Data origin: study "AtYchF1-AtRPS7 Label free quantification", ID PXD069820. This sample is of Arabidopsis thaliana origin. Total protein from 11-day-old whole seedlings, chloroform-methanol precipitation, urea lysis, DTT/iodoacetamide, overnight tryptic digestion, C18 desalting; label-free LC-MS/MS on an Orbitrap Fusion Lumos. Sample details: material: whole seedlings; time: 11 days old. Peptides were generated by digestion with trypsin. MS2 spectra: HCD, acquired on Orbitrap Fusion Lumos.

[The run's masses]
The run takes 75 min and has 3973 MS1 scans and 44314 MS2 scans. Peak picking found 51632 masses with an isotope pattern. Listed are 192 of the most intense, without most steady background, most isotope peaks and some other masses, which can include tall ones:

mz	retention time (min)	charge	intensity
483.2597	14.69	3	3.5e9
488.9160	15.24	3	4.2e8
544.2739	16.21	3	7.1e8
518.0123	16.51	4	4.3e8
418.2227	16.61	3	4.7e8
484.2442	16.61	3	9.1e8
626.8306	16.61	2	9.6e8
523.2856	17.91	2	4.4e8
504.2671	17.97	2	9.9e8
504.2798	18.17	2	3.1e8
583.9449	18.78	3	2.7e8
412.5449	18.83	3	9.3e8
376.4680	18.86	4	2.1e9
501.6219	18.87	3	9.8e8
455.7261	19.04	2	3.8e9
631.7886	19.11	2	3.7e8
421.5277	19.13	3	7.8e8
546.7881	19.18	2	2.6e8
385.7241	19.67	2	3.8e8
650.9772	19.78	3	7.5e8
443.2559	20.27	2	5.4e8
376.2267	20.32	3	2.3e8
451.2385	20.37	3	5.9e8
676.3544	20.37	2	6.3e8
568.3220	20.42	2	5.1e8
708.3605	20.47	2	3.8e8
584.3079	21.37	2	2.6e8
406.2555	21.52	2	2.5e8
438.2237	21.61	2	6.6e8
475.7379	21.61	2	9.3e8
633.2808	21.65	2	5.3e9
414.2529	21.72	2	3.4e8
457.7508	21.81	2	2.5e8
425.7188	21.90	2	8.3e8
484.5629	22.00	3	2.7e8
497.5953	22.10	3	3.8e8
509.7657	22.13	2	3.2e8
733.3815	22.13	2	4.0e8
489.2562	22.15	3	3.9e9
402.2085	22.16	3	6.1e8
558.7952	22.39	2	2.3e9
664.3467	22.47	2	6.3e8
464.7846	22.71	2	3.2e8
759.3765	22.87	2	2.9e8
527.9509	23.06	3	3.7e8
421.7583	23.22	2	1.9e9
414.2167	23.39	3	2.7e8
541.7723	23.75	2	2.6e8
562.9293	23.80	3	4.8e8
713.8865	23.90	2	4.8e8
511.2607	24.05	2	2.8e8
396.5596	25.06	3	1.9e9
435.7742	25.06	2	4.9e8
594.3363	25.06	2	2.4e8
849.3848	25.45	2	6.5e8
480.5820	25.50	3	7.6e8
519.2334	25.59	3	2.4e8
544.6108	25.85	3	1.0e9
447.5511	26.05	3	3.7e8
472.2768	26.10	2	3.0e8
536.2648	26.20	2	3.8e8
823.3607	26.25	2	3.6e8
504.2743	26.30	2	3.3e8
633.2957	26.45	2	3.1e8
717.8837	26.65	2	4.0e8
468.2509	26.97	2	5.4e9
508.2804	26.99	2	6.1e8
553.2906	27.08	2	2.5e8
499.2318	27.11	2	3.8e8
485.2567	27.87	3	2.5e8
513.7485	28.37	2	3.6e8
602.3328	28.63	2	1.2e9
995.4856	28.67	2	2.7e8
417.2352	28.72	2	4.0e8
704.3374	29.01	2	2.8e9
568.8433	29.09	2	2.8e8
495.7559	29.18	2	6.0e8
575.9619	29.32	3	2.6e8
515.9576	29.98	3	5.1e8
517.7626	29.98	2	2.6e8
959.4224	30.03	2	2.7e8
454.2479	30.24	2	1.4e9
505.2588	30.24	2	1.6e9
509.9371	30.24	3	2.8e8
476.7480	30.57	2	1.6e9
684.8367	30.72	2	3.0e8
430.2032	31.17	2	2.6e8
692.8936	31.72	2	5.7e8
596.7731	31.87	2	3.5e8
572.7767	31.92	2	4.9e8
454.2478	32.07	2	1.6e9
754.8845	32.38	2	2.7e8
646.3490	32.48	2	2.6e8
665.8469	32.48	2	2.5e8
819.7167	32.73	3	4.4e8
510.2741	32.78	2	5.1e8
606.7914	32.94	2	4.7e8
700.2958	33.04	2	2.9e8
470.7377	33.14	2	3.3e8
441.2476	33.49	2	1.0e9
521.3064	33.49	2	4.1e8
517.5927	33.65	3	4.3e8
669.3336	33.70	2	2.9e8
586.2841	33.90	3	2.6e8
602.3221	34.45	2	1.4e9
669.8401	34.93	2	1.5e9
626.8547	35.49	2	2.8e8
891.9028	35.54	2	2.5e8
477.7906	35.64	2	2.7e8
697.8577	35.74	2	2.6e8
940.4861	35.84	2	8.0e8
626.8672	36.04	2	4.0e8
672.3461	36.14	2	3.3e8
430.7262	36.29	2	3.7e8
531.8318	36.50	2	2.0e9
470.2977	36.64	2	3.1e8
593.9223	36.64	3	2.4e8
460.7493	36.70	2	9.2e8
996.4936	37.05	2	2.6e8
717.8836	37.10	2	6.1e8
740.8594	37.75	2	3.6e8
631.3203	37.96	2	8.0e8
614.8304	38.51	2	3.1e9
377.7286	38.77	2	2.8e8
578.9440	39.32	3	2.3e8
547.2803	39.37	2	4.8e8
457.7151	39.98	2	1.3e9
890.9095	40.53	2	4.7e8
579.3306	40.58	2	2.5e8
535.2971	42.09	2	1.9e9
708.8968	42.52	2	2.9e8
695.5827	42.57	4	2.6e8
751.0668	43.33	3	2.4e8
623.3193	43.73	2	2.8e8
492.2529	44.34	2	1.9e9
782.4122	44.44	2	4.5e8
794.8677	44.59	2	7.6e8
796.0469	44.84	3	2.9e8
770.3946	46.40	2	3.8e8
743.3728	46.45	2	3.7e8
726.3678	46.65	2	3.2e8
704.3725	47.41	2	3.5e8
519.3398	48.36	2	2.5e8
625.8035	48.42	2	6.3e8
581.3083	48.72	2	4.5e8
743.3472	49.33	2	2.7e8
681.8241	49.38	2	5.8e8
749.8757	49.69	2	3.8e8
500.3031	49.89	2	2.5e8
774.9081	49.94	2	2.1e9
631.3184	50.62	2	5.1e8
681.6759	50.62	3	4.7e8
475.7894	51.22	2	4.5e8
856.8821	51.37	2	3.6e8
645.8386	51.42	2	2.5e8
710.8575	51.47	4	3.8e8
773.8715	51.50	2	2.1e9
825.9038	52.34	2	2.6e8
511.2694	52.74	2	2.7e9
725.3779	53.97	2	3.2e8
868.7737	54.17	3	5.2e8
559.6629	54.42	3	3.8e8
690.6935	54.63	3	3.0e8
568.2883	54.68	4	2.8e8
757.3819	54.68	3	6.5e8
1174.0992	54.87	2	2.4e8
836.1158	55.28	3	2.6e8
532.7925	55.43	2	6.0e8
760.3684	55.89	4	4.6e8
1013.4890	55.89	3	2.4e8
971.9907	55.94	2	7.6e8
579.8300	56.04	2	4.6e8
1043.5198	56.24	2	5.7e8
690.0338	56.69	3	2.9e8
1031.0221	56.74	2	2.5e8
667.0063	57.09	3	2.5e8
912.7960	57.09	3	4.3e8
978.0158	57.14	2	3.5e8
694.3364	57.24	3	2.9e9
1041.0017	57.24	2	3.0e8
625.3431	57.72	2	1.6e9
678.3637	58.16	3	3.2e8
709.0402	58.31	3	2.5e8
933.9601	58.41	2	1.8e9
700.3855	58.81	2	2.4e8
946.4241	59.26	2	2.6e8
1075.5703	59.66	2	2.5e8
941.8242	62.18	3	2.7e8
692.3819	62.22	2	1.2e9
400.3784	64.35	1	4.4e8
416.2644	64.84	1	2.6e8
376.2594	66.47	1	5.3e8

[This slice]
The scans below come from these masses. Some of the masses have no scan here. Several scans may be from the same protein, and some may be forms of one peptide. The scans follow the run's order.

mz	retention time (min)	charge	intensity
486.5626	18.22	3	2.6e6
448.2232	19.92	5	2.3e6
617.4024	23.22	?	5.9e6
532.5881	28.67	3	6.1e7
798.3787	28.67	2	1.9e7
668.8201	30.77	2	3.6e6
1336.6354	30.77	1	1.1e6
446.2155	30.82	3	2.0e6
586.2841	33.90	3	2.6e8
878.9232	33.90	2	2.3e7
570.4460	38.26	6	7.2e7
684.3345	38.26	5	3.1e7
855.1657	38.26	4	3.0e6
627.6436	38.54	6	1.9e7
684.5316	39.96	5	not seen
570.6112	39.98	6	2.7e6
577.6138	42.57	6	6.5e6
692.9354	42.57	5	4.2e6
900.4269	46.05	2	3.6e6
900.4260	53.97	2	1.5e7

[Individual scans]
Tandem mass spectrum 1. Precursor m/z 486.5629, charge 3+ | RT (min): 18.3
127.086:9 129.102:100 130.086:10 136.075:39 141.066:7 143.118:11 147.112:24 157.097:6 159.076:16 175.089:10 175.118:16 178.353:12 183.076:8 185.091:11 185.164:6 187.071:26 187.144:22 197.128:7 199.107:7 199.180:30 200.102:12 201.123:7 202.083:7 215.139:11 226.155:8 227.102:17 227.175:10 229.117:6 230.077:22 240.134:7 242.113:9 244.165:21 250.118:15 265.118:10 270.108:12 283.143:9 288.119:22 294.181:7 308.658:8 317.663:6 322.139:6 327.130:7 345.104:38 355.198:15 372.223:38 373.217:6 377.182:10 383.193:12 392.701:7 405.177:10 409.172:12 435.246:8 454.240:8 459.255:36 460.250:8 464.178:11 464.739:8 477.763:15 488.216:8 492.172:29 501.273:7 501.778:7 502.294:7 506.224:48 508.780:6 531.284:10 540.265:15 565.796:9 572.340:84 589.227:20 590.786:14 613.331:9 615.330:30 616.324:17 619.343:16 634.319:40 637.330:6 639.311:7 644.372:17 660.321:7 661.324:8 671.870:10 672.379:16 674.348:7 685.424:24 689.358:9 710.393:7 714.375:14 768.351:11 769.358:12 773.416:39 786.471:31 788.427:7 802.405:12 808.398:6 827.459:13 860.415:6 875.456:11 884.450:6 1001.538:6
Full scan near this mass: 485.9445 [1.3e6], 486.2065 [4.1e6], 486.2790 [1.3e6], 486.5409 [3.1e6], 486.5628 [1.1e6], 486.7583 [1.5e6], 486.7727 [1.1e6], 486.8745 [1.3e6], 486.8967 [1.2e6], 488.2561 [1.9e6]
Best hit: NYTC(+57.02)DGKPEVFK, highly likely
Source protein: MLP-like protein 328 (MLP328, Q9ZVF3) (or a close relative)
Assignments:
mz,ion
147.11,y1
294.18,y2
197.13,y3++
619.34,y5
460.25,y8++
540.27,y9++
590.79,y10++
129.10,y1-H2O
130.09,y1-NH3
250.12,a2
136.08,imm Y

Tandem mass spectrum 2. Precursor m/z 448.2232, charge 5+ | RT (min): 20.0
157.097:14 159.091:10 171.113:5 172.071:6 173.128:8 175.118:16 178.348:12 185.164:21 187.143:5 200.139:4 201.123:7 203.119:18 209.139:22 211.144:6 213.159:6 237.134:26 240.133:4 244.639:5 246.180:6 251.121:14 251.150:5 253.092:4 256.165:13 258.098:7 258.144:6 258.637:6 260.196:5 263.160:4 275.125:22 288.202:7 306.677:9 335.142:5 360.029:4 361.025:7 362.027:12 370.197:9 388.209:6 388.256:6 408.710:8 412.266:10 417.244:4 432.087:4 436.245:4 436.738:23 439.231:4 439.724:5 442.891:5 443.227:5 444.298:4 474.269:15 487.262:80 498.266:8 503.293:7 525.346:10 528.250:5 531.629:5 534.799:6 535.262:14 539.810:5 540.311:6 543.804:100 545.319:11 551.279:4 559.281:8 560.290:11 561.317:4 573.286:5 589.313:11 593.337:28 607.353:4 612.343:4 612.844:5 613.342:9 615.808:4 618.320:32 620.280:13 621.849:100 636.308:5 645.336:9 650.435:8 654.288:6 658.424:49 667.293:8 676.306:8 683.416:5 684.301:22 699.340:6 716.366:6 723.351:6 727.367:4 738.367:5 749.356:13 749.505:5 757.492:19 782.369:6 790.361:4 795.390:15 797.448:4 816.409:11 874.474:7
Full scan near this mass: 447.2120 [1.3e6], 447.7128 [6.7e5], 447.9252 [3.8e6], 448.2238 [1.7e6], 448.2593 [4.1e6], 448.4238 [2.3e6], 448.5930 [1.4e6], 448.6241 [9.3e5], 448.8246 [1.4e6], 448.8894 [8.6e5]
Best hit: HHIQGVTIHDGEWDSHGAIK, highly likely
Source protein: MLP-like protein 328 (MLP328, Q9ZVF3)
Assignments:
mz,ion
260.20,y2
388.26,y4
263.16,y5++
612.34,y6
306.68,y6++
727.37,y7
676.31,y12++
275.13,b2
388.21,b3
258.64,b4++
573.29,b5
667.29,y12-H2O++
370.20,b3-H2O
159.09,imm W

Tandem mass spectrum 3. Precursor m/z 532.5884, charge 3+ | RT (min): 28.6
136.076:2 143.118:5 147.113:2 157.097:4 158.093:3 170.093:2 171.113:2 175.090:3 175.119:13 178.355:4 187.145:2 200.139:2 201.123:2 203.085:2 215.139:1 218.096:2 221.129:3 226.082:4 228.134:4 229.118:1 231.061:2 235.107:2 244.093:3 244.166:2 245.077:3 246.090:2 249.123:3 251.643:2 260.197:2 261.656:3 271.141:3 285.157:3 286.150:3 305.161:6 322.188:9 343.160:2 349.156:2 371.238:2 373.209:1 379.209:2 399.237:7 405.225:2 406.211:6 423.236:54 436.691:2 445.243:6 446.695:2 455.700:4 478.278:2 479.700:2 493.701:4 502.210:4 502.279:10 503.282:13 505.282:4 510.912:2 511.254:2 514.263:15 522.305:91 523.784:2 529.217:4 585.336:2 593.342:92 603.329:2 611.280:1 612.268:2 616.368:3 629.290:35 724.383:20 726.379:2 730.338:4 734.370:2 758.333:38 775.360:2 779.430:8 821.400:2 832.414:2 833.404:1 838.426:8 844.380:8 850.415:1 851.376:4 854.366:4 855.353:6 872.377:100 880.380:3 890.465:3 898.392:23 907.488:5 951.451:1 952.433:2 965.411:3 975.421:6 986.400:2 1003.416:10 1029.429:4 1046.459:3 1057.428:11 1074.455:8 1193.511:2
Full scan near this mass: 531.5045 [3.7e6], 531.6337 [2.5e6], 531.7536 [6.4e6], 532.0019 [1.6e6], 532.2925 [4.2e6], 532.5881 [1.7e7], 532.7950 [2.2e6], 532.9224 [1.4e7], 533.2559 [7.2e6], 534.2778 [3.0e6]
Best hit: REIDDENMAVTFR, almost certain
Source protein: MLP-like protein 328 (MLP328, Q9ZVF3)
Assignments:
mz,ion
175.12,y1
322.19,y2
423.24,y3
522.31,y4
261.66,y4++
593.34,y5
724.38,y6
838.43,y7
286.15,b2
399.24,b3
514.26,b4
629.29,b5
758.33,b6
872.38,b7
436.69,b7++
1003.42,b8
502.21,b8++
1074.46,b9
158.09,y1-NH3
305.16,y2-NH3
405.23,y3-H2O
406.21,y3-NH3
505.28,y4-NH3
821.40,y7-NH3
249.12,b4-NH3++
611.28,b5-H2O
612.27,b5-NH3
854.37,b7-H2O
855.35,b7-NH3
986.40,b8-NH3
493.70,b8-NH3++
1057.43,b9-NH3
529.22,b9-NH3++
371.24,a3
730.34,a6
844.38,a7
975.42,a8
1046.46,a9
143.12,internal-AV-CO
171.11,internal-AV
175.09,internal-MA-CO
201.12,internal-VT
203.09,internal-MA
218.10,internal-NM-CO
226.08,internal-EN-H2O
229.12,internal-ID
231.06,internal-DD
244.09,internal-EN
245.08,internal-DE
246.09,internal-NM
Likely also present: GVQYLNEIK (2+, m/z 532.29): y1 147.11, b2 157.10, y2 260.20, b3 285.16, y4 503.28, y5 616.37, y6 779.43, y7 907.49

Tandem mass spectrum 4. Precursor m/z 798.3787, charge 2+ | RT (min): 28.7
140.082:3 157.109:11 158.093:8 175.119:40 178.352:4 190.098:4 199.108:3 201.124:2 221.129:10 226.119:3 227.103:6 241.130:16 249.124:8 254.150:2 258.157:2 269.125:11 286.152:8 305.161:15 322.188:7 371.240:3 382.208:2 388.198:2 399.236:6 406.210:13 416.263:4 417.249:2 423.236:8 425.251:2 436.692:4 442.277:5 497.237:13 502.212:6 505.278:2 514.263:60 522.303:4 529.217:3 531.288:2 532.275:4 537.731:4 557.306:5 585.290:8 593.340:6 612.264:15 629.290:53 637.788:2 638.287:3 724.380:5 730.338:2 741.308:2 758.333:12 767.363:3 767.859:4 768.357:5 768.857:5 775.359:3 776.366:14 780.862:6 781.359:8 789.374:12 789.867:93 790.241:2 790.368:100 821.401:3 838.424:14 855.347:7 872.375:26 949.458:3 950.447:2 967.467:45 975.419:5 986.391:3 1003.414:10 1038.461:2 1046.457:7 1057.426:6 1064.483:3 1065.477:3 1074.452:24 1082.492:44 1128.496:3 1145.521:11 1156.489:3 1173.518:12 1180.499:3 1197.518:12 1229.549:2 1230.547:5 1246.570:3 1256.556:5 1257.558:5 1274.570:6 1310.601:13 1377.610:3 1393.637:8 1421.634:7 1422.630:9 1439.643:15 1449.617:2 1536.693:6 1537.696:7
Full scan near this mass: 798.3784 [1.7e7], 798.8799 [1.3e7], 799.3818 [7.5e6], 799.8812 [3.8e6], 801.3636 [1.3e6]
Same neutral mass as scan 3, in a different charge state and at about the same time. Shared peaks include that scan's b9, y1, y2, y3, y4, y5, y6 and y7.
Best hit: REIDDENMAVTFR, almost certain
Source protein: MLP-like protein 328 (MLP328, Q9ZVF3)
Assignments:
mz,ion
175.12,y1
322.19,y2
423.24,y3
522.30,y4
593.34,y5
724.38,y6
838.42,y7
967.47,y8
1082.49,y9
1197.52,y10
1310.60,y11
1439.64,y12
286.15,b2
399.24,b3
514.26,b4
629.29,b5
758.33,b6
872.38,b7
436.69,b7++
1003.41,b8
502.21,b8++
1074.45,b9
537.73,b9++
1173.52,b10
1274.57,b11
637.79,b11++
1421.63,b12
157.11,y1-H2O
158.09,y1-NH3
305.16,y2-NH3
406.21,y3-NH3
505.28,y4-NH3
821.40,y7-NH3
949.46,y8-H2O
950.45,y8-NH3
1064.48,y9-H2O
1065.48,y9-NH3
1180.50,y10-NH3
1422.63,y12-NH3
269.13,b2-NH3
382.21,b3-NH3
497.24,b4-NH3
612.26,b5-NH3
741.31,b6-NH3
855.35,b7-NH3
986.39,b8-NH3
1057.43,b9-NH3
529.22,b9-NH3++
1156.49,b10-NH3
1256.56,b11-H2O
258.16,a2
371.24,a3
730.34,a6
975.42,a8
1046.46,a9
1145.52,a10
1246.57,a11
1393.64,a12
789.37,precursor-H2O++
789.87,precursor-NH3++
201.12,internal-VT
221.13,internal-TF-CO
249.12,internal-TF
638.29,b11++ iso1
790.37,precursor-NH3++ iso1
1257.56,b11-H2O iso1

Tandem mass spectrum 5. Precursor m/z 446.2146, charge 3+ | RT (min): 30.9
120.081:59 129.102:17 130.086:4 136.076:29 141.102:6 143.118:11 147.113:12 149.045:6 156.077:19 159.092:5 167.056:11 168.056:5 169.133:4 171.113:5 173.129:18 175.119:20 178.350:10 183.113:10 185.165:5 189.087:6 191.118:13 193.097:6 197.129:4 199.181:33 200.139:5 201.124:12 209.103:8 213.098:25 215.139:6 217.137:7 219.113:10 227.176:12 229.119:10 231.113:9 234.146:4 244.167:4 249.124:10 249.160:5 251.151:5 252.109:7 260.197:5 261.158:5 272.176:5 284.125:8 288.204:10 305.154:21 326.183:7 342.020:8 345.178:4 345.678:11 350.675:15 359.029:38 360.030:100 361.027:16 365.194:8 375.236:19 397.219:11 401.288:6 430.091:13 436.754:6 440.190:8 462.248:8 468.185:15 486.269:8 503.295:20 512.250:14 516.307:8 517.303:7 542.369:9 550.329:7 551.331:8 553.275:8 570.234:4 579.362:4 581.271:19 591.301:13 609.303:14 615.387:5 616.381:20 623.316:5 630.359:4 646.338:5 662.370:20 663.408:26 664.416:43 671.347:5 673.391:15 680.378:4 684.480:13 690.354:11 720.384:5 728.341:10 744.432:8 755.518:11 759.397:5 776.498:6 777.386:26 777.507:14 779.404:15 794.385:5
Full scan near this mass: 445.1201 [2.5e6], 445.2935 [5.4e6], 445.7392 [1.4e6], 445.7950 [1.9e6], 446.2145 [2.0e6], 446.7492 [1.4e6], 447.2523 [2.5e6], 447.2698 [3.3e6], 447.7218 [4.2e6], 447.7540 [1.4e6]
Best hit: SENHLFPDAIGH, almost certain
Source protein: MLP-like protein 328 (MLP328, Q9ZVF3)
Assignments:
mz,ion
156.08,y1
213.10,y2
326.18,y3
397.22,y4
512.25,y5
609.30,y6
305.15,y6++
468.19,b4
581.27,b5
728.34,b6
189.09,a2
440.19,a4
553.28,a5
120.08,imm F

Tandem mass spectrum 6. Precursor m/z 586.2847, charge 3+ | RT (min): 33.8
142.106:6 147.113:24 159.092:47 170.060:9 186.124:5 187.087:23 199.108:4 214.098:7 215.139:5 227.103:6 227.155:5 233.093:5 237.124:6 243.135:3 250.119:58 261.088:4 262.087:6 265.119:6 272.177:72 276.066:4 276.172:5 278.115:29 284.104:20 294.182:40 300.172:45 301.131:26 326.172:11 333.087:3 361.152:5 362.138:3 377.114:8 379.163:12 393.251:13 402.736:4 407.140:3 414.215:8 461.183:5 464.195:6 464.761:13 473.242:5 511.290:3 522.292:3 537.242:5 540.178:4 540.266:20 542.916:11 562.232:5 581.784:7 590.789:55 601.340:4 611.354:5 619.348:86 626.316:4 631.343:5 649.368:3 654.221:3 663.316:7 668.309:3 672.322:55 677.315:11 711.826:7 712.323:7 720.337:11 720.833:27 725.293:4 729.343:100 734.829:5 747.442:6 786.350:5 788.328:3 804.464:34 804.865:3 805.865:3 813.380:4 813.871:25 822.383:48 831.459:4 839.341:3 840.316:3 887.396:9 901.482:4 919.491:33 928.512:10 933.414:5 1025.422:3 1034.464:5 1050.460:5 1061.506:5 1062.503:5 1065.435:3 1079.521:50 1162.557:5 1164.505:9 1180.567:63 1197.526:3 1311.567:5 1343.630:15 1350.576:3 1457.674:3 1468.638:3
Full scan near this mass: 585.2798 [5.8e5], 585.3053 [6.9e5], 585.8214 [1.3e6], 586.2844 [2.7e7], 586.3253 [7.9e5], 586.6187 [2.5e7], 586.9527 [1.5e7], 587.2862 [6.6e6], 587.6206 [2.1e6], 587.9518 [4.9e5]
Against scan 1, this peptide measures about 299.17 Da heavier. Recurring here: scan 1's y1, y2, y5, y9++ and y10++.
Best hit: IWNYTC(+57.02)DGKPEVFK, almost certain
Source protein: MLP-like protein 328 (MLP328, Q9ZVF3) (or a close relative)
Assignments:
mz,ion
147.11,y1
294.18,y2
393.25,y3
522.29,y4
619.35,y5
747.44,y6
804.46,y7
402.74,y7++
919.49,y8
1079.52,y9
540.27,y9++
1180.57,y10
590.79,y10++
1343.63,y11
672.32,y11++
1457.67,y12
729.34,y12++
822.38,y13++
300.17,b2
414.22,b3
805.87,b13++
276.17,y2-H2O
601.34,y5-H2O
901.48,y8-H2O
1061.51,y9-H2O
1062.50,y9-NH3
1162.56,y10-H2O
581.78,y10-H2O++
663.32,y11-H2O++
720.34,y12-H2O++
720.83,y12-NH3++
813.38,y13-H2O++
813.87,y13-NH3++
272.18,a2
186.12,internal-GK
199.11,internal-PE-CO
227.10,internal-PE
237.12,internal-YT-CO
250.12,internal-NY-CO
262.09,internal-TC(+57.02)
265.12,internal-YT
276.07,internal-C(+57.02)D
278.12,internal-NY
301.13,internal-WN
326.17,internal-PEV
333.09,internal-C(+57.02)DG
361.15,internal-NYT-H2O
377.11,internal-TC(+57.02)D
379.16,internal-NYT
461.18,internal-C(+57.02)DGK
464.20,internal-WNY
473.24,internal-PEVF
540.18,internal-YTC(+57.02)D
159.09,imm W

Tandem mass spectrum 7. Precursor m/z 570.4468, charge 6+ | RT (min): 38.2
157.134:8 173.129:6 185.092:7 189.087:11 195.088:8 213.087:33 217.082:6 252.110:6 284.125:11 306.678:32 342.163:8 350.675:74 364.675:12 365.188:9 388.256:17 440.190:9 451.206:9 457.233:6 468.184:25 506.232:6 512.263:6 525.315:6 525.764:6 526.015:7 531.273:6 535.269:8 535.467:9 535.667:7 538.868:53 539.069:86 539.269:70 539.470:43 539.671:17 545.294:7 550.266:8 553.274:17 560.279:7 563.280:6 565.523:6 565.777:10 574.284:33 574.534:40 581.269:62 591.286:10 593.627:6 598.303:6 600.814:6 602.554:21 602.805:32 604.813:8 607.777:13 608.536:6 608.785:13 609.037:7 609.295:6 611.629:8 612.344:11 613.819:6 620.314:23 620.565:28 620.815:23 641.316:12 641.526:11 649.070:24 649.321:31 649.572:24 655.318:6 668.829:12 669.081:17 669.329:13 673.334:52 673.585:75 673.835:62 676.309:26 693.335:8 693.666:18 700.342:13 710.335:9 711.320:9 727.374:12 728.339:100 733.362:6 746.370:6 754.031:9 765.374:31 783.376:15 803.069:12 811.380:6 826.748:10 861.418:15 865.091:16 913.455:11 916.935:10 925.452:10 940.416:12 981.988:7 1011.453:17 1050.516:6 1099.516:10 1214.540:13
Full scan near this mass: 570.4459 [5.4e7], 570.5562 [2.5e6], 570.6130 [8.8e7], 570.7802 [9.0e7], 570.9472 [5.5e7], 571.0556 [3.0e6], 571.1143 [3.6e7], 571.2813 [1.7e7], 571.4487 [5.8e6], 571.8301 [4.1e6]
Relative to scan 2, this peptide measures about 1180.56 Da heavier. Shared peaks include scan 2's y4, y6, y6++, y7 and y12++.
Best hit: SENHLFPDAIGHHIQGVTIHDGEWDSHGAIK, almost certain
Source protein: MLP-like protein 328 (MLP328, Q9ZVF3)
Assignments:
mz,ion
388.26,y4
525.32,y5
612.34,y6
306.68,y6++
727.37,y7
913.46,y8
457.23,y8++
1099.52,y10
550.27,y10++
1214.54,y11
607.78,y11++
676.31,y12++
451.21,y12+++
783.38,y14++
861.42,y16++
925.45,y17++
981.99,y18++
1050.52,y19++
746.37,y20+++
765.37,y21+++
803.07,y22+++
826.75,y23+++
865.09,y24+++
217.08,b2
468.18,b4
581.27,b5
728.34,b6
364.68,b6++
940.42,b8
1011.45,b9
506.23,b9++
591.29,b11++
916.94,y17-NH3++
710.34,b6-H2O
189.09,a2
440.19,a4
553.27,a5
700.34,a6
284.13,internal-PDA
512.26,internal-NHLF

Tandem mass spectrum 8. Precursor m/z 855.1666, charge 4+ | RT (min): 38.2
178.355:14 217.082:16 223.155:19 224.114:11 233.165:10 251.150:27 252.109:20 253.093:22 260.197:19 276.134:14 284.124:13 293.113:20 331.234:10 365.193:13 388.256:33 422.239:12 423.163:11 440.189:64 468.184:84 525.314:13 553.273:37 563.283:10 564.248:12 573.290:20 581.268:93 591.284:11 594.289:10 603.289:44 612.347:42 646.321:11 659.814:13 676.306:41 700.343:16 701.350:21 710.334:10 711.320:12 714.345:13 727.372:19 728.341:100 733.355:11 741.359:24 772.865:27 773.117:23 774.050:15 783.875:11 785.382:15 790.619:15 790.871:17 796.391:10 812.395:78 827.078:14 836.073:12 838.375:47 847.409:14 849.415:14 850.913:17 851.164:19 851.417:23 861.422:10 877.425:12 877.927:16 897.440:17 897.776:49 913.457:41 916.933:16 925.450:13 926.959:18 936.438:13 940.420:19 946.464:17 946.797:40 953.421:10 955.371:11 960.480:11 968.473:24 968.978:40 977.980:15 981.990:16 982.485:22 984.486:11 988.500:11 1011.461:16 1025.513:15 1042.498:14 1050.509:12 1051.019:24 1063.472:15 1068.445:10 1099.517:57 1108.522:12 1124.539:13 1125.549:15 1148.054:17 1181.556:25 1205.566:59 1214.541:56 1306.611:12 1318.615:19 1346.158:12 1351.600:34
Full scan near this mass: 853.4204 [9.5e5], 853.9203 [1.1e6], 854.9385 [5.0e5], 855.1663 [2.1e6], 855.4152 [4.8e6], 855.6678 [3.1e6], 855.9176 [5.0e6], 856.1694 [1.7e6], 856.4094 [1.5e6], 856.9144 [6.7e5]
Same neutral mass as scan 7, at another charge and at about the same time. Shared peaks include that scan's y8, y10, y11, y12++, y16++, y17++, y18++ and y19++.
Best hit: SENHLFPDAIGHHIQGVTIHDGEWDSHGAIK, almost certain
Source protein: MLP-like protein 328 (MLP328, Q9ZVF3)
Assignments:
mz,ion
260.20,y2
331.23,y3
388.26,y4
525.31,y5
612.35,y6
727.37,y7
913.46,y8
1042.50,y9
1099.52,y10
1214.54,y11
1351.60,y12
676.31,y12++
861.42,y16++
925.45,y17++
981.99,y18++
1050.51,y19++
897.44,y25+++
946.46,y26+++
217.08,b2
468.18,b4
581.27,b5
728.34,b6
940.42,b8
1011.46,b9
1124.54,b10
1181.56,b11
591.28,b11++
1318.62,b12
659.81,b12++
877.43,b16++
926.96,b17++
916.93,y17-NH3++
564.25,b5-NH3
710.33,b6-H2O
968.47,b18-H2O++
968.98,b18-NH3++
1025.51,b19-NH3++
440.19,a4
553.27,a5
700.34,a6
850.91,precursor-NH3++++
223.16,internal-HL-CO
224.11,internal-NH-CO
251.15,internal-HL
252.11,internal-NH
253.09,internal-HD
284.12,internal-PDA
365.19,internal-NHL
851.16,precursor-NH3++++ iso1
851.42,precursor-NH3++++ iso2
877.93,b16++ iso1
897.78,y25+++ iso1
946.80,y26+++ iso1
982.49,y18++ iso1
1051.02,y19++ iso1
1125.55,b10 iso1

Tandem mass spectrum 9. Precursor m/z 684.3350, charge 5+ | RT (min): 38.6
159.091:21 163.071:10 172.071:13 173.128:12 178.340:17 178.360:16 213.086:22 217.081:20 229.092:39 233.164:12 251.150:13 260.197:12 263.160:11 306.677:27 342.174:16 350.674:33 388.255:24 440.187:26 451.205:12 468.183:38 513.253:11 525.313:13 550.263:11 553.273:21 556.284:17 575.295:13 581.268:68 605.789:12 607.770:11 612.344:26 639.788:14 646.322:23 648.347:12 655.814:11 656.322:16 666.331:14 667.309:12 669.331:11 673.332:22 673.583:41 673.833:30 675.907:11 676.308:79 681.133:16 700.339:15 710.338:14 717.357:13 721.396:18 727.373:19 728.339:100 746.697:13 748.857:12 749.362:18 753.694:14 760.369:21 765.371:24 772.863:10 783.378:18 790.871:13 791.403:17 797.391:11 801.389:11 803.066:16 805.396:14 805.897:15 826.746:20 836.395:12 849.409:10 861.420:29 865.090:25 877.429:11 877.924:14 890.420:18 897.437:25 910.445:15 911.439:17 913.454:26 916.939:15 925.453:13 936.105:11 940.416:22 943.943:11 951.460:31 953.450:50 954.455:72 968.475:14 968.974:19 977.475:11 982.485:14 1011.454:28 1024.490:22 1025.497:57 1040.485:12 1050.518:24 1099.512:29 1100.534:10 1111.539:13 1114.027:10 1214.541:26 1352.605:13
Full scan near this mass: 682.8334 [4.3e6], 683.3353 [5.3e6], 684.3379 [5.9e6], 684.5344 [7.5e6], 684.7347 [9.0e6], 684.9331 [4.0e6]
Same neutral mass as scan 8, in a different charge state and at about the same time. The peaks in common include that scan's y8, y10, y11, y12++, y16++, y17++, y19++ and y25+++.
Best hit: SENHLFPDAIGHHIQGVTIHDGEWDSHGAIK, almost certain
Source protein: MLP-like protein 328 (MLP328, Q9ZVF3)
Assignments:
mz,ion
260.20,y2
388.26,y4
525.31,y5
263.16,y5++
612.34,y6
306.68,y6++
727.37,y7
913.45,y8
1099.51,y10
550.26,y10++
1214.54,y11
607.77,y11++
676.31,y12++
451.21,y12+++
783.38,y14++
861.42,y16++
925.45,y17++
1050.52,y19++
765.37,y21+++
803.07,y22+++
826.75,y23+++
865.09,y24+++
897.44,y25+++
217.08,b2
468.18,b4
581.27,b5
728.34,b6
940.42,b8
1011.45,b9
877.43,b16++
977.48,b18++
936.11,b25+++
1024.49,y9-H2O
916.94,y17-NH3++
968.48,b18-H2O++
968.97,b18-NH3++
440.19,a4
553.27,a5
700.34,a6
213.09,internal-PD
251.15,internal-HL
159.09,imm W
877.92,b16++ iso1

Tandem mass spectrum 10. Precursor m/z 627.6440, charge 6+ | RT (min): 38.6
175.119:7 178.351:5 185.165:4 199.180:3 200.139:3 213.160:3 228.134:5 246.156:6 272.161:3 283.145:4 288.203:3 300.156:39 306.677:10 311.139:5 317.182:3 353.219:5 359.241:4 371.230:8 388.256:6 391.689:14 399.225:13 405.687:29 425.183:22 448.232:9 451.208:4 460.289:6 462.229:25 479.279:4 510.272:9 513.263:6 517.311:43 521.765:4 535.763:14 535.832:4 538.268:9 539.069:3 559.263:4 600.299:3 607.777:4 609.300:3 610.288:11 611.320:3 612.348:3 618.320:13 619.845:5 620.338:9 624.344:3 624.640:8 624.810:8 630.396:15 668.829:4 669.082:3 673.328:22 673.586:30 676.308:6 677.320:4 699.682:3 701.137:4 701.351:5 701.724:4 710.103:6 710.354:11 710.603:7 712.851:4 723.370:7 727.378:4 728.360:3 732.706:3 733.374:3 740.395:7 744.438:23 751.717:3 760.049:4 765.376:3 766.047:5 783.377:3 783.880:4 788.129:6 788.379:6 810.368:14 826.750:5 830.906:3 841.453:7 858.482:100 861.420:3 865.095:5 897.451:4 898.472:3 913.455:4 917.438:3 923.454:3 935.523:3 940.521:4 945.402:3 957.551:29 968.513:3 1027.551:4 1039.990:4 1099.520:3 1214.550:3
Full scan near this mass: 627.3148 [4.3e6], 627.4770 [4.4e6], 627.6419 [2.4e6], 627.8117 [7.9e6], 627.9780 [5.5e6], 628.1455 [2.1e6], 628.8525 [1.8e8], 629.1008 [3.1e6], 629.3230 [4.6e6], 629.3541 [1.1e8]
Best hit: WRSENHLFPDAIGHHIQGVTIHDGEWDSHGAIK via the M+1 peak, almost certain
Source protein: MLP-like protein 328 (MLP328, Q9ZVF3)
Assignments:
mz,ion
388.26,y4
612.35,y6
306.68,y6++
727.38,y7
913.46,y8
1099.52,y10
1214.55,y11
607.78,y11++
676.31,y12++
451.21,y12+++
783.38,y14++
861.42,y16++
765.38,y21+++
826.75,y23+++
865.10,y24+++
897.45,y25+++
559.26,b4
810.37,b6
405.69,b6++
923.45,b7
462.23,b7++
535.76,b8++
677.32,b11++
830.91,b14++
766.05,b20+++
371.23,y4-NH3
710.35,y7-NH3
624.64,precursor-NH3^6
300.16,internal-DAI
624.81,precursor-NH3^6 iso1
783.88,y14++ iso1

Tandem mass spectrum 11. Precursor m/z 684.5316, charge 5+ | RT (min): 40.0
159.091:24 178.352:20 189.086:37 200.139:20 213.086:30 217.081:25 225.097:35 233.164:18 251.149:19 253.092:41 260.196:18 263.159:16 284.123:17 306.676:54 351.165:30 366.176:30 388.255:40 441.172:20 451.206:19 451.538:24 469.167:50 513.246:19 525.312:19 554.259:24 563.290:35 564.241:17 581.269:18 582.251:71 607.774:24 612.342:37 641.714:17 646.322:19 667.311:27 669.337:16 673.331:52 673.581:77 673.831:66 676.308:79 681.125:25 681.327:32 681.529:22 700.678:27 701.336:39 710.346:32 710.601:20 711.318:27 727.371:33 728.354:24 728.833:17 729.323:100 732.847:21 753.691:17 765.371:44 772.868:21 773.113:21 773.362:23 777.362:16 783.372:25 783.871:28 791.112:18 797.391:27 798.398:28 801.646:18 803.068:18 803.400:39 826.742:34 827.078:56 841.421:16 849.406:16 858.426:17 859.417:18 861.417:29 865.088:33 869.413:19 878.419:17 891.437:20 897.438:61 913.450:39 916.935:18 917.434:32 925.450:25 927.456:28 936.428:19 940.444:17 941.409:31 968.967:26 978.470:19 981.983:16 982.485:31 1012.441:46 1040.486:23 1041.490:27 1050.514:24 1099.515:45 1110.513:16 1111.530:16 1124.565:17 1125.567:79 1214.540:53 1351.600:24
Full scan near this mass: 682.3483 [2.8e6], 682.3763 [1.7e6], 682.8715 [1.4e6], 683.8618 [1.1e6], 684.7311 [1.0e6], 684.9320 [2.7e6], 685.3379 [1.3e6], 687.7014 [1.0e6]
Compared with scan 9, the neutral mass is about 0.98 Da heavier. Shared peaks include scan 9's y16++, y17++, y19++, y21+++, y22+++, y23+++, y24+++ and y25+++. Moved by the same mass: that scan's b4 to 469.17, b5 to 582.25, b6 to 729.32, b8 to 941.41, b9 to 1012.44.
Best hit: SEN(+0.98)HLFPDAIGHHIQGVTIHDGEWDSHGAIK, highly likely
Source protein: MLP-like protein 328 (MLP328, Q9ZVF3)
Assignments:
mz,ion
260.20,y2
388.26,y4
525.31,y5
263.16,y5++
612.34,y6
306.68,y6++
727.37,y7
913.45,y8
1099.52,y10
1214.54,y11
607.77,y11++
1351.60,y12
676.31,y12++
451.21,y12+++
732.85,y13++
783.37,y14++
861.42,y16++
925.45,y17++
981.98,y18++
1050.51,y19++
700.68,y19+++
765.37,y21+++
803.07,y22+++
826.74,y23+++
865.09,y24+++
897.44,y25+++
217.08,b2
469.17,b4
582.25,b5
729.32,b6
941.41,b8
1012.44,b9
728.83,b13++
849.41,b15++
927.46,b17++
936.43,b25+++
710.35,y7-NH3
916.94,y17-NH3++
564.24,b5-H2O
711.32,b6-H2O
554.26,b10-H2O++
968.97,b18-H2O++
189.09,a2
441.17,a4
681.13,precursor-NH3^5
213.09,internal-PD
225.10,internal-SH
251.15,internal-HL
253.09,internal-N(+0.98)H
284.12,internal-PDA
366.18,internal-N(+0.98)HL
513.25,internal-N(+0.98)HLF
159.09,imm W
451.54,y12+++ iso1
681.33,precursor-NH3^5 iso1
681.53,precursor-NH3^5 iso2
783.87,y14++ iso1
803.40,y22+++ iso1
827.08,y23+++ iso1
917.43,y17-NH3++ iso1
982.49,y18++ iso1

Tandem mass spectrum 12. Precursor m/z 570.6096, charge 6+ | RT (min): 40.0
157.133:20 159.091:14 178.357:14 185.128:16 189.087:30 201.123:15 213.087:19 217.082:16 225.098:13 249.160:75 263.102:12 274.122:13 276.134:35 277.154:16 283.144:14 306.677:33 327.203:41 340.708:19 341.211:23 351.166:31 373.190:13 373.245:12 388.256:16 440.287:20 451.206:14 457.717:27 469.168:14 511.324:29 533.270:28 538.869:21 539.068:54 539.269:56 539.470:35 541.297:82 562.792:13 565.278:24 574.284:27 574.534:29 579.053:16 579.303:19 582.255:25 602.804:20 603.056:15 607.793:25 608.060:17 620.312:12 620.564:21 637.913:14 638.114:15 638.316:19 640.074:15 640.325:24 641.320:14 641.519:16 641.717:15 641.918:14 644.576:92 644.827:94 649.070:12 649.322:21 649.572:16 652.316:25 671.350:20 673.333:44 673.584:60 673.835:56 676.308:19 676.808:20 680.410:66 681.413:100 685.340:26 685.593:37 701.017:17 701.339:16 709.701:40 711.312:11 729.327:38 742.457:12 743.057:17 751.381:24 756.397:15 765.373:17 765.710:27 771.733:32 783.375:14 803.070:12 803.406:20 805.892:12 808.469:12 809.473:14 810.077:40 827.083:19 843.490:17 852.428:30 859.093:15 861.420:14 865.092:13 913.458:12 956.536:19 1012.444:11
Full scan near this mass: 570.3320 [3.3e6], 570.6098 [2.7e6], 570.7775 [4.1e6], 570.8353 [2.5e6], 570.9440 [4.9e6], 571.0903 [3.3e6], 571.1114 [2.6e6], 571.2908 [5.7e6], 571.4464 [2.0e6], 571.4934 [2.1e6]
Same neutral mass as scan 11, in a different charge state and at about the same time. The peaks in common include that scan's y8, y12++, y12+++, y14++, y16++, y21+++, y22+++ and y24+++.
Best hit: SEN(+0.98)HLFPDAIGHHIQGVTIHDGEWDSHGAIK, highly likely
Source protein: MLP-like protein 328 (MLP328, Q9ZVF3)
Assignments:
mz,ion
388.26,y4
306.68,y6++
913.46,y8
676.31,y12++
451.21,y12+++
783.38,y14++
861.42,y16++
765.37,y21+++
803.07,y22+++
865.09,y24+++
217.08,b2
469.17,b4
582.26,b5
729.33,b6
1012.44,b9
652.32,b18+++
711.31,b6-H2O
189.09,a2
159.09,imm W
676.81,y12++ iso1
765.71,y21+++ iso1
803.41,y22+++ iso1

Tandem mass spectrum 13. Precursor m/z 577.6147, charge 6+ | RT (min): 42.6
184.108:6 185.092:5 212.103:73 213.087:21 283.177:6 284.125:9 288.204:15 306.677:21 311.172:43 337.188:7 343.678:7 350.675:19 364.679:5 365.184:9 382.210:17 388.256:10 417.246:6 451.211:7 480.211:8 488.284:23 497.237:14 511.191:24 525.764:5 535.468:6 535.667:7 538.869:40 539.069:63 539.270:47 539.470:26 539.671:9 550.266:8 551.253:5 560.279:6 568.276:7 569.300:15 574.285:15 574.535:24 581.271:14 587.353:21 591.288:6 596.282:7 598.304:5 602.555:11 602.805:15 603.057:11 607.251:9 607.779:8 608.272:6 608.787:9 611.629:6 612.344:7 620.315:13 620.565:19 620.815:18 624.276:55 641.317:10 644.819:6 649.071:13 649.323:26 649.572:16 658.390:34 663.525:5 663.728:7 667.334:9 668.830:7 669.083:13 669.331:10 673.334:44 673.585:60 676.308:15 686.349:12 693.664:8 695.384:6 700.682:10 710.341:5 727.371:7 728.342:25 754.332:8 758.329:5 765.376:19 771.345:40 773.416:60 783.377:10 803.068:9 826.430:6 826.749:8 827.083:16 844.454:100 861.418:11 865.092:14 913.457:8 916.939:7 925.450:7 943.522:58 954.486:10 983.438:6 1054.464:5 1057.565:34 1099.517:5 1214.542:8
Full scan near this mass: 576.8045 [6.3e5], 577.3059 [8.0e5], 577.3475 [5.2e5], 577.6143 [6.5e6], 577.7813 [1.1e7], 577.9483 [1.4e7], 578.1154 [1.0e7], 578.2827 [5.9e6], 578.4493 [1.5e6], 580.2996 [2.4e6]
Against scan 9, this peptide measures about 43.01 Da heavier. Shared peaks include scan 9's y12+++, y14++, y16++, y17++, y21+++, y22+++, y23+++ and y24+++. Moved by the same mass: scan 9's b4 to 511.19, b5 to 624.28, b6 to 771.35, b9 to 1054.46.
Best hit: (+43.01)-SENHLFPDAIGHHIQGVTIHDGEWDSHGAIK, more likely than not
Source protein: MLP-like protein 328 (MLP328, Q9ZVF3), if the peptide is right
Assignments:
mz,ion
388.26,y4
612.34,y6
306.68,y6++
727.37,y7
913.46,y8
1099.52,y10
550.27,y10++
1214.54,y11
607.78,y11++
676.31,y12++
451.21,y12+++
783.38,y14++
861.42,y16++
925.45,y17++
700.68,y19+++
765.38,y21+++
803.07,y22+++
826.75,y23+++
865.09,y24+++
511.19,b4
624.28,b5
771.35,b6
1054.46,b9
916.94,y17-NH3++
607.25,b5-NH3
596.28,a5
284.13,internal-PDA
591.29,internal-PDAIGH
827.08,y23+++ iso1

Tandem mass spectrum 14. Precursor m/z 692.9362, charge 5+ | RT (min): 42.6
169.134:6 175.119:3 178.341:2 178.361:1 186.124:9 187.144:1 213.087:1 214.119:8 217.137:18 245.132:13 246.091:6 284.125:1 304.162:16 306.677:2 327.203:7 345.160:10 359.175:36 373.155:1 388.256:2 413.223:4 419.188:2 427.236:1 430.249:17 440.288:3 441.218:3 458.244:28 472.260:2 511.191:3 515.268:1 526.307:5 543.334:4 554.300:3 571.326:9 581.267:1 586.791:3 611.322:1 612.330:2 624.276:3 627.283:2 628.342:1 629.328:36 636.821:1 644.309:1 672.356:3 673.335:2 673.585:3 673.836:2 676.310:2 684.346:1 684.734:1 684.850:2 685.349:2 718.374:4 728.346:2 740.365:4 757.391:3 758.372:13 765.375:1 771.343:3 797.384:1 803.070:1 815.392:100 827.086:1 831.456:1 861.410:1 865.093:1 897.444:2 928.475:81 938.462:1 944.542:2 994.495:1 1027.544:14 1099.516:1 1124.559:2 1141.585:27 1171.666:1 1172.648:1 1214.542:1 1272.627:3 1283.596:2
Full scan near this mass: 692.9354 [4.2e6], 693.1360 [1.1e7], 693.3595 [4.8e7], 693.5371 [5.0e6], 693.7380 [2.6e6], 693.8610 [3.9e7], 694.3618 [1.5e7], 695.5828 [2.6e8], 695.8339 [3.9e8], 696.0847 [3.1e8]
Best hit: unidentified

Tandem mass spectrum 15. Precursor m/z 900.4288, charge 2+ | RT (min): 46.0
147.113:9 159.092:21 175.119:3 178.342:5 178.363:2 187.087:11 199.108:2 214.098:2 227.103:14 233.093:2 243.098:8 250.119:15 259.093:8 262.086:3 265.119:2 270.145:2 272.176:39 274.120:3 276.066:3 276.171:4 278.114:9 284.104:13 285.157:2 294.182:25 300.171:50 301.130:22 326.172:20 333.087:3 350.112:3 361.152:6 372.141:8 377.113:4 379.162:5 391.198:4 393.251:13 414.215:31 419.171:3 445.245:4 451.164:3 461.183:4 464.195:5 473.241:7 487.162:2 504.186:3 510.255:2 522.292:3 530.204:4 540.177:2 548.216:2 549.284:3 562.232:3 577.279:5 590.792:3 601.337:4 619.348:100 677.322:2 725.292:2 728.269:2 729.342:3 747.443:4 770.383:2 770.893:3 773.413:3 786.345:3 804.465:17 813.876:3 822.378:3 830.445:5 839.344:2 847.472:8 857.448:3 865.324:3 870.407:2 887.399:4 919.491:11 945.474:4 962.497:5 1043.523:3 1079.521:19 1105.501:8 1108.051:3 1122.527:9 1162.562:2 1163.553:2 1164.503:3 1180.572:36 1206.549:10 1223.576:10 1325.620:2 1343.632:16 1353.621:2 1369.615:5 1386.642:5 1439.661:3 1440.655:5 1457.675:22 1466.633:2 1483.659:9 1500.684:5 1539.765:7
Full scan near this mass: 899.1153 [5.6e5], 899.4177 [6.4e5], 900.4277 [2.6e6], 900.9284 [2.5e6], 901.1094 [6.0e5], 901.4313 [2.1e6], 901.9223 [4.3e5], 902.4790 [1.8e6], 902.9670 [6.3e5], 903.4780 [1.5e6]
Against scan 6, this peptide measures about 43.01 Da heavier. Recurring here: scan 6's b2, b3, y1, y2, y3, y4 and y5. Shifted by that mass: that scan's y7 to 847.47, y8 to 962.50, y9 to 1122.53, y10 to 1223.58, y11 to 1386.64.
Best hit: IWNYTC(+57.02)DGK(+43.01)PEVFK, more likely than not
Source protein: MLP-like protein 328 (MLP328, Q9ZVF3) (or a close relative), if the peptide is right
Assignments:
mz,ion
147.11,y1
294.18,y2
393.25,y3
522.29,y4
619.35,y5
847.47,y7
962.50,y8
1122.53,y9
1223.58,y10
1386.64,y11
1500.68,y12
300.17,b2
414.22,b3
577.28,b4
276.17,y2-H2O
601.34,y5-H2O
830.45,y7-NH3
945.47,y8-NH3
473.24,y8-NH3++
1105.50,y9-NH3
1206.55,y10-NH3
1369.62,y11-NH3
1483.66,y12-NH3
272.18,a2
549.28,a4
199.11,internal-PE-CO
227.10,internal-PE
250.12,internal-NY-CO
262.09,internal-TC(+57.02)
265.12,internal-YT
276.07,internal-C(+57.02)D
278.11,internal-NY
301.13,internal-WN
326.17,internal-PEV
333.09,internal-C(+57.02)DG
361.15,internal-NYT-H2O
377.11,internal-TC(+57.02)D
379.16,internal-NYT
464.20,internal-WNY
504.19,internal-C(+57.02)DGK(+43.01)
540.18,internal-YTC(+57.02)D
159.09,imm W

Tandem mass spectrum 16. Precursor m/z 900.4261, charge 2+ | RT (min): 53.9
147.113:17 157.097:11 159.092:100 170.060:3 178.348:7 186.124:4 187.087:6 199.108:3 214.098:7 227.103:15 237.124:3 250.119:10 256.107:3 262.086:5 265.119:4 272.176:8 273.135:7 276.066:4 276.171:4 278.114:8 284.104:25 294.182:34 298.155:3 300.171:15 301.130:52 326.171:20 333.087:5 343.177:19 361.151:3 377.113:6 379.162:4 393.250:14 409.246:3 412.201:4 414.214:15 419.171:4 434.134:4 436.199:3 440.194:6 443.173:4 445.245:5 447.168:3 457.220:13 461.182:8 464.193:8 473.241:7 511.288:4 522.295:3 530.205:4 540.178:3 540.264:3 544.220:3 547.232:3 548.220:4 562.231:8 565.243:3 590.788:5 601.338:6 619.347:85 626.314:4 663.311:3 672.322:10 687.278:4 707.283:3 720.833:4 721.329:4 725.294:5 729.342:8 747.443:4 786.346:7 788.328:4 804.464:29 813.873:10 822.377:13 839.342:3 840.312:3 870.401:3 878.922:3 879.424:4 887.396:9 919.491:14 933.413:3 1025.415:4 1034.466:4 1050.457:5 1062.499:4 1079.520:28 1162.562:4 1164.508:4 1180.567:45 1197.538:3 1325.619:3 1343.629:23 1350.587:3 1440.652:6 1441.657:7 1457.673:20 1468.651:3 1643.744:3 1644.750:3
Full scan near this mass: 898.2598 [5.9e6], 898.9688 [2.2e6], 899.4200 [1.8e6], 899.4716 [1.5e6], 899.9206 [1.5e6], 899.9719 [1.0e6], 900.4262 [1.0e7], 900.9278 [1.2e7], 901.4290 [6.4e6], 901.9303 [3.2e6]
Compared with scan 6, this peptide measures about 43.01 Da heavier. The peaks in common include scan 6's y9++, y10, y10++, y11, y11++, y12, y12++ and y13++. Shifted by that mass: that scan's b2 to 343.18, b3 to 457.22.
Best hit: (+43.01)-IWNYTC(+57.02)DGKPEVFK, highly likely
Source protein: MLP-like protein 328 (MLP328, Q9ZVF3) (or a close relative)
Assignments:
mz,ion
147.11,y1
294.18,y2
393.25,y3
522.30,y4
619.35,y5
747.44,y6
804.46,y7
919.49,y8
1079.52,y9
540.26,y9++
1180.57,y10
590.79,y10++
1343.63,y11
672.32,y11++
1457.67,y12
729.34,y12++
1643.74,y13
822.38,y13++
157.10,b1
343.18,b2
457.22,b3
721.33,b5
276.17,y2-H2O
601.34,y5-H2O
1062.50,y9-NH3
1162.56,y10-H2O
1325.62,y11-H2O
663.31,y11-H2O++
1440.65,y12-NH3
720.83,y12-NH3++
813.87,y13-NH3++
440.19,b3-NH3
186.12,internal-GK
199.11,internal-PE-CO
227.10,internal-PE
237.12,internal-YT-CO
250.12,internal-NY-CO
262.09,internal-TC(+57.02)
265.12,internal-YT
273.14,internal-WN-CO
276.07,internal-C(+57.02)D
278.11,internal-NY
301.13,internal-WN
326.17,internal-PEV
333.09,internal-C(+57.02)DG
361.15,internal-NYT-H2O
377.11,internal-TC(+57.02)D
379.16,internal-NYT
434.13,internal-TC(+57.02)DG
461.18,internal-C(+57.02)DGK
464.19,internal-WNY
473.24,internal-PEVF
540.18,internal-YTC(+57.02)D
565.24,internal-WNYT
159.09,imm W
1441.66,y12-NH3 iso1
1644.75,y13 iso1

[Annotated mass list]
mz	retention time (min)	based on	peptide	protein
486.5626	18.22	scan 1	NYTC(+57.02)DGKPEVFK	MLP328 (or a close relative)
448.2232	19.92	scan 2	HHIQGVTIHDGEWDSHGAIK	MLP328
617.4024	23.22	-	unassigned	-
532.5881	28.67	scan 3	REIDDENMAVTFR	MLP328
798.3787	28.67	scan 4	REIDDENMAVTFR	MLP328
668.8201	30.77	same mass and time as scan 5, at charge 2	SENHLFPDAIGH	MLP328
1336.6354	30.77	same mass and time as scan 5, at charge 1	SENHLFPDAIGH	MLP328
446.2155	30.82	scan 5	SENHLFPDAIGH	MLP328
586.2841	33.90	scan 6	IWNYTC(+57.02)DGKPEVFK	MLP328 (or a close relative)
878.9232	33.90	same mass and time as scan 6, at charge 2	IWNYTC(+57.02)DGKPEVFK	MLP328 (or a close relative)
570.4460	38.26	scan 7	SENHLFPDAIGHHIQGVTIHDGEWDSHGAIK	MLP328
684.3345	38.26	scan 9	SENHLFPDAIGHHIQGVTIHDGEWDSHGAIK	MLP328
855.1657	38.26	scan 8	SENHLFPDAIGHHIQGVTIHDGEWDSHGAIK	MLP328
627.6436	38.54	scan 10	WRSENHLFPDAIGHHIQGVTIHDGEWDSHGAIK via the M+1 peak	MLP328
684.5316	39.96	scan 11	SEN(+0.98)HLFPDAIGHHIQGVTIHDGEWDSHGAIK	MLP328
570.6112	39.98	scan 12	SEN(+0.98)HLFPDAIGHHIQGVTIHDGEWDSHGAIK	MLP328
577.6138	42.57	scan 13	(+43.01)-SENHLFPDAIGHHIQGVTIHDGEWDSHGAIK (uncertain)	MLP328, if the peptide is right
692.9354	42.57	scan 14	unassigned	-
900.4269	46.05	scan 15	IWNYTC(+57.02)DGK(+43.01)PEVFK (uncertain)	MLP328 (or a close relative), if the peptide is right
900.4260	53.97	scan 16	(+43.01)-IWNYTC(+57.02)DGKPEVFK	MLP328 (or a close relative)

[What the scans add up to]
- Scans 1, 2, 3, 4, 5, 6, 7, 8, 9, 10, 11, 12 and 16: 7 peptides of MLP-like protein 328 (MLP328, Q9ZVF3). These scans cover residues 24-70 and 73-85 of its 151 residues. 2 of the peptides could also come from a close relative. Scans 13 and 15 may belong here too.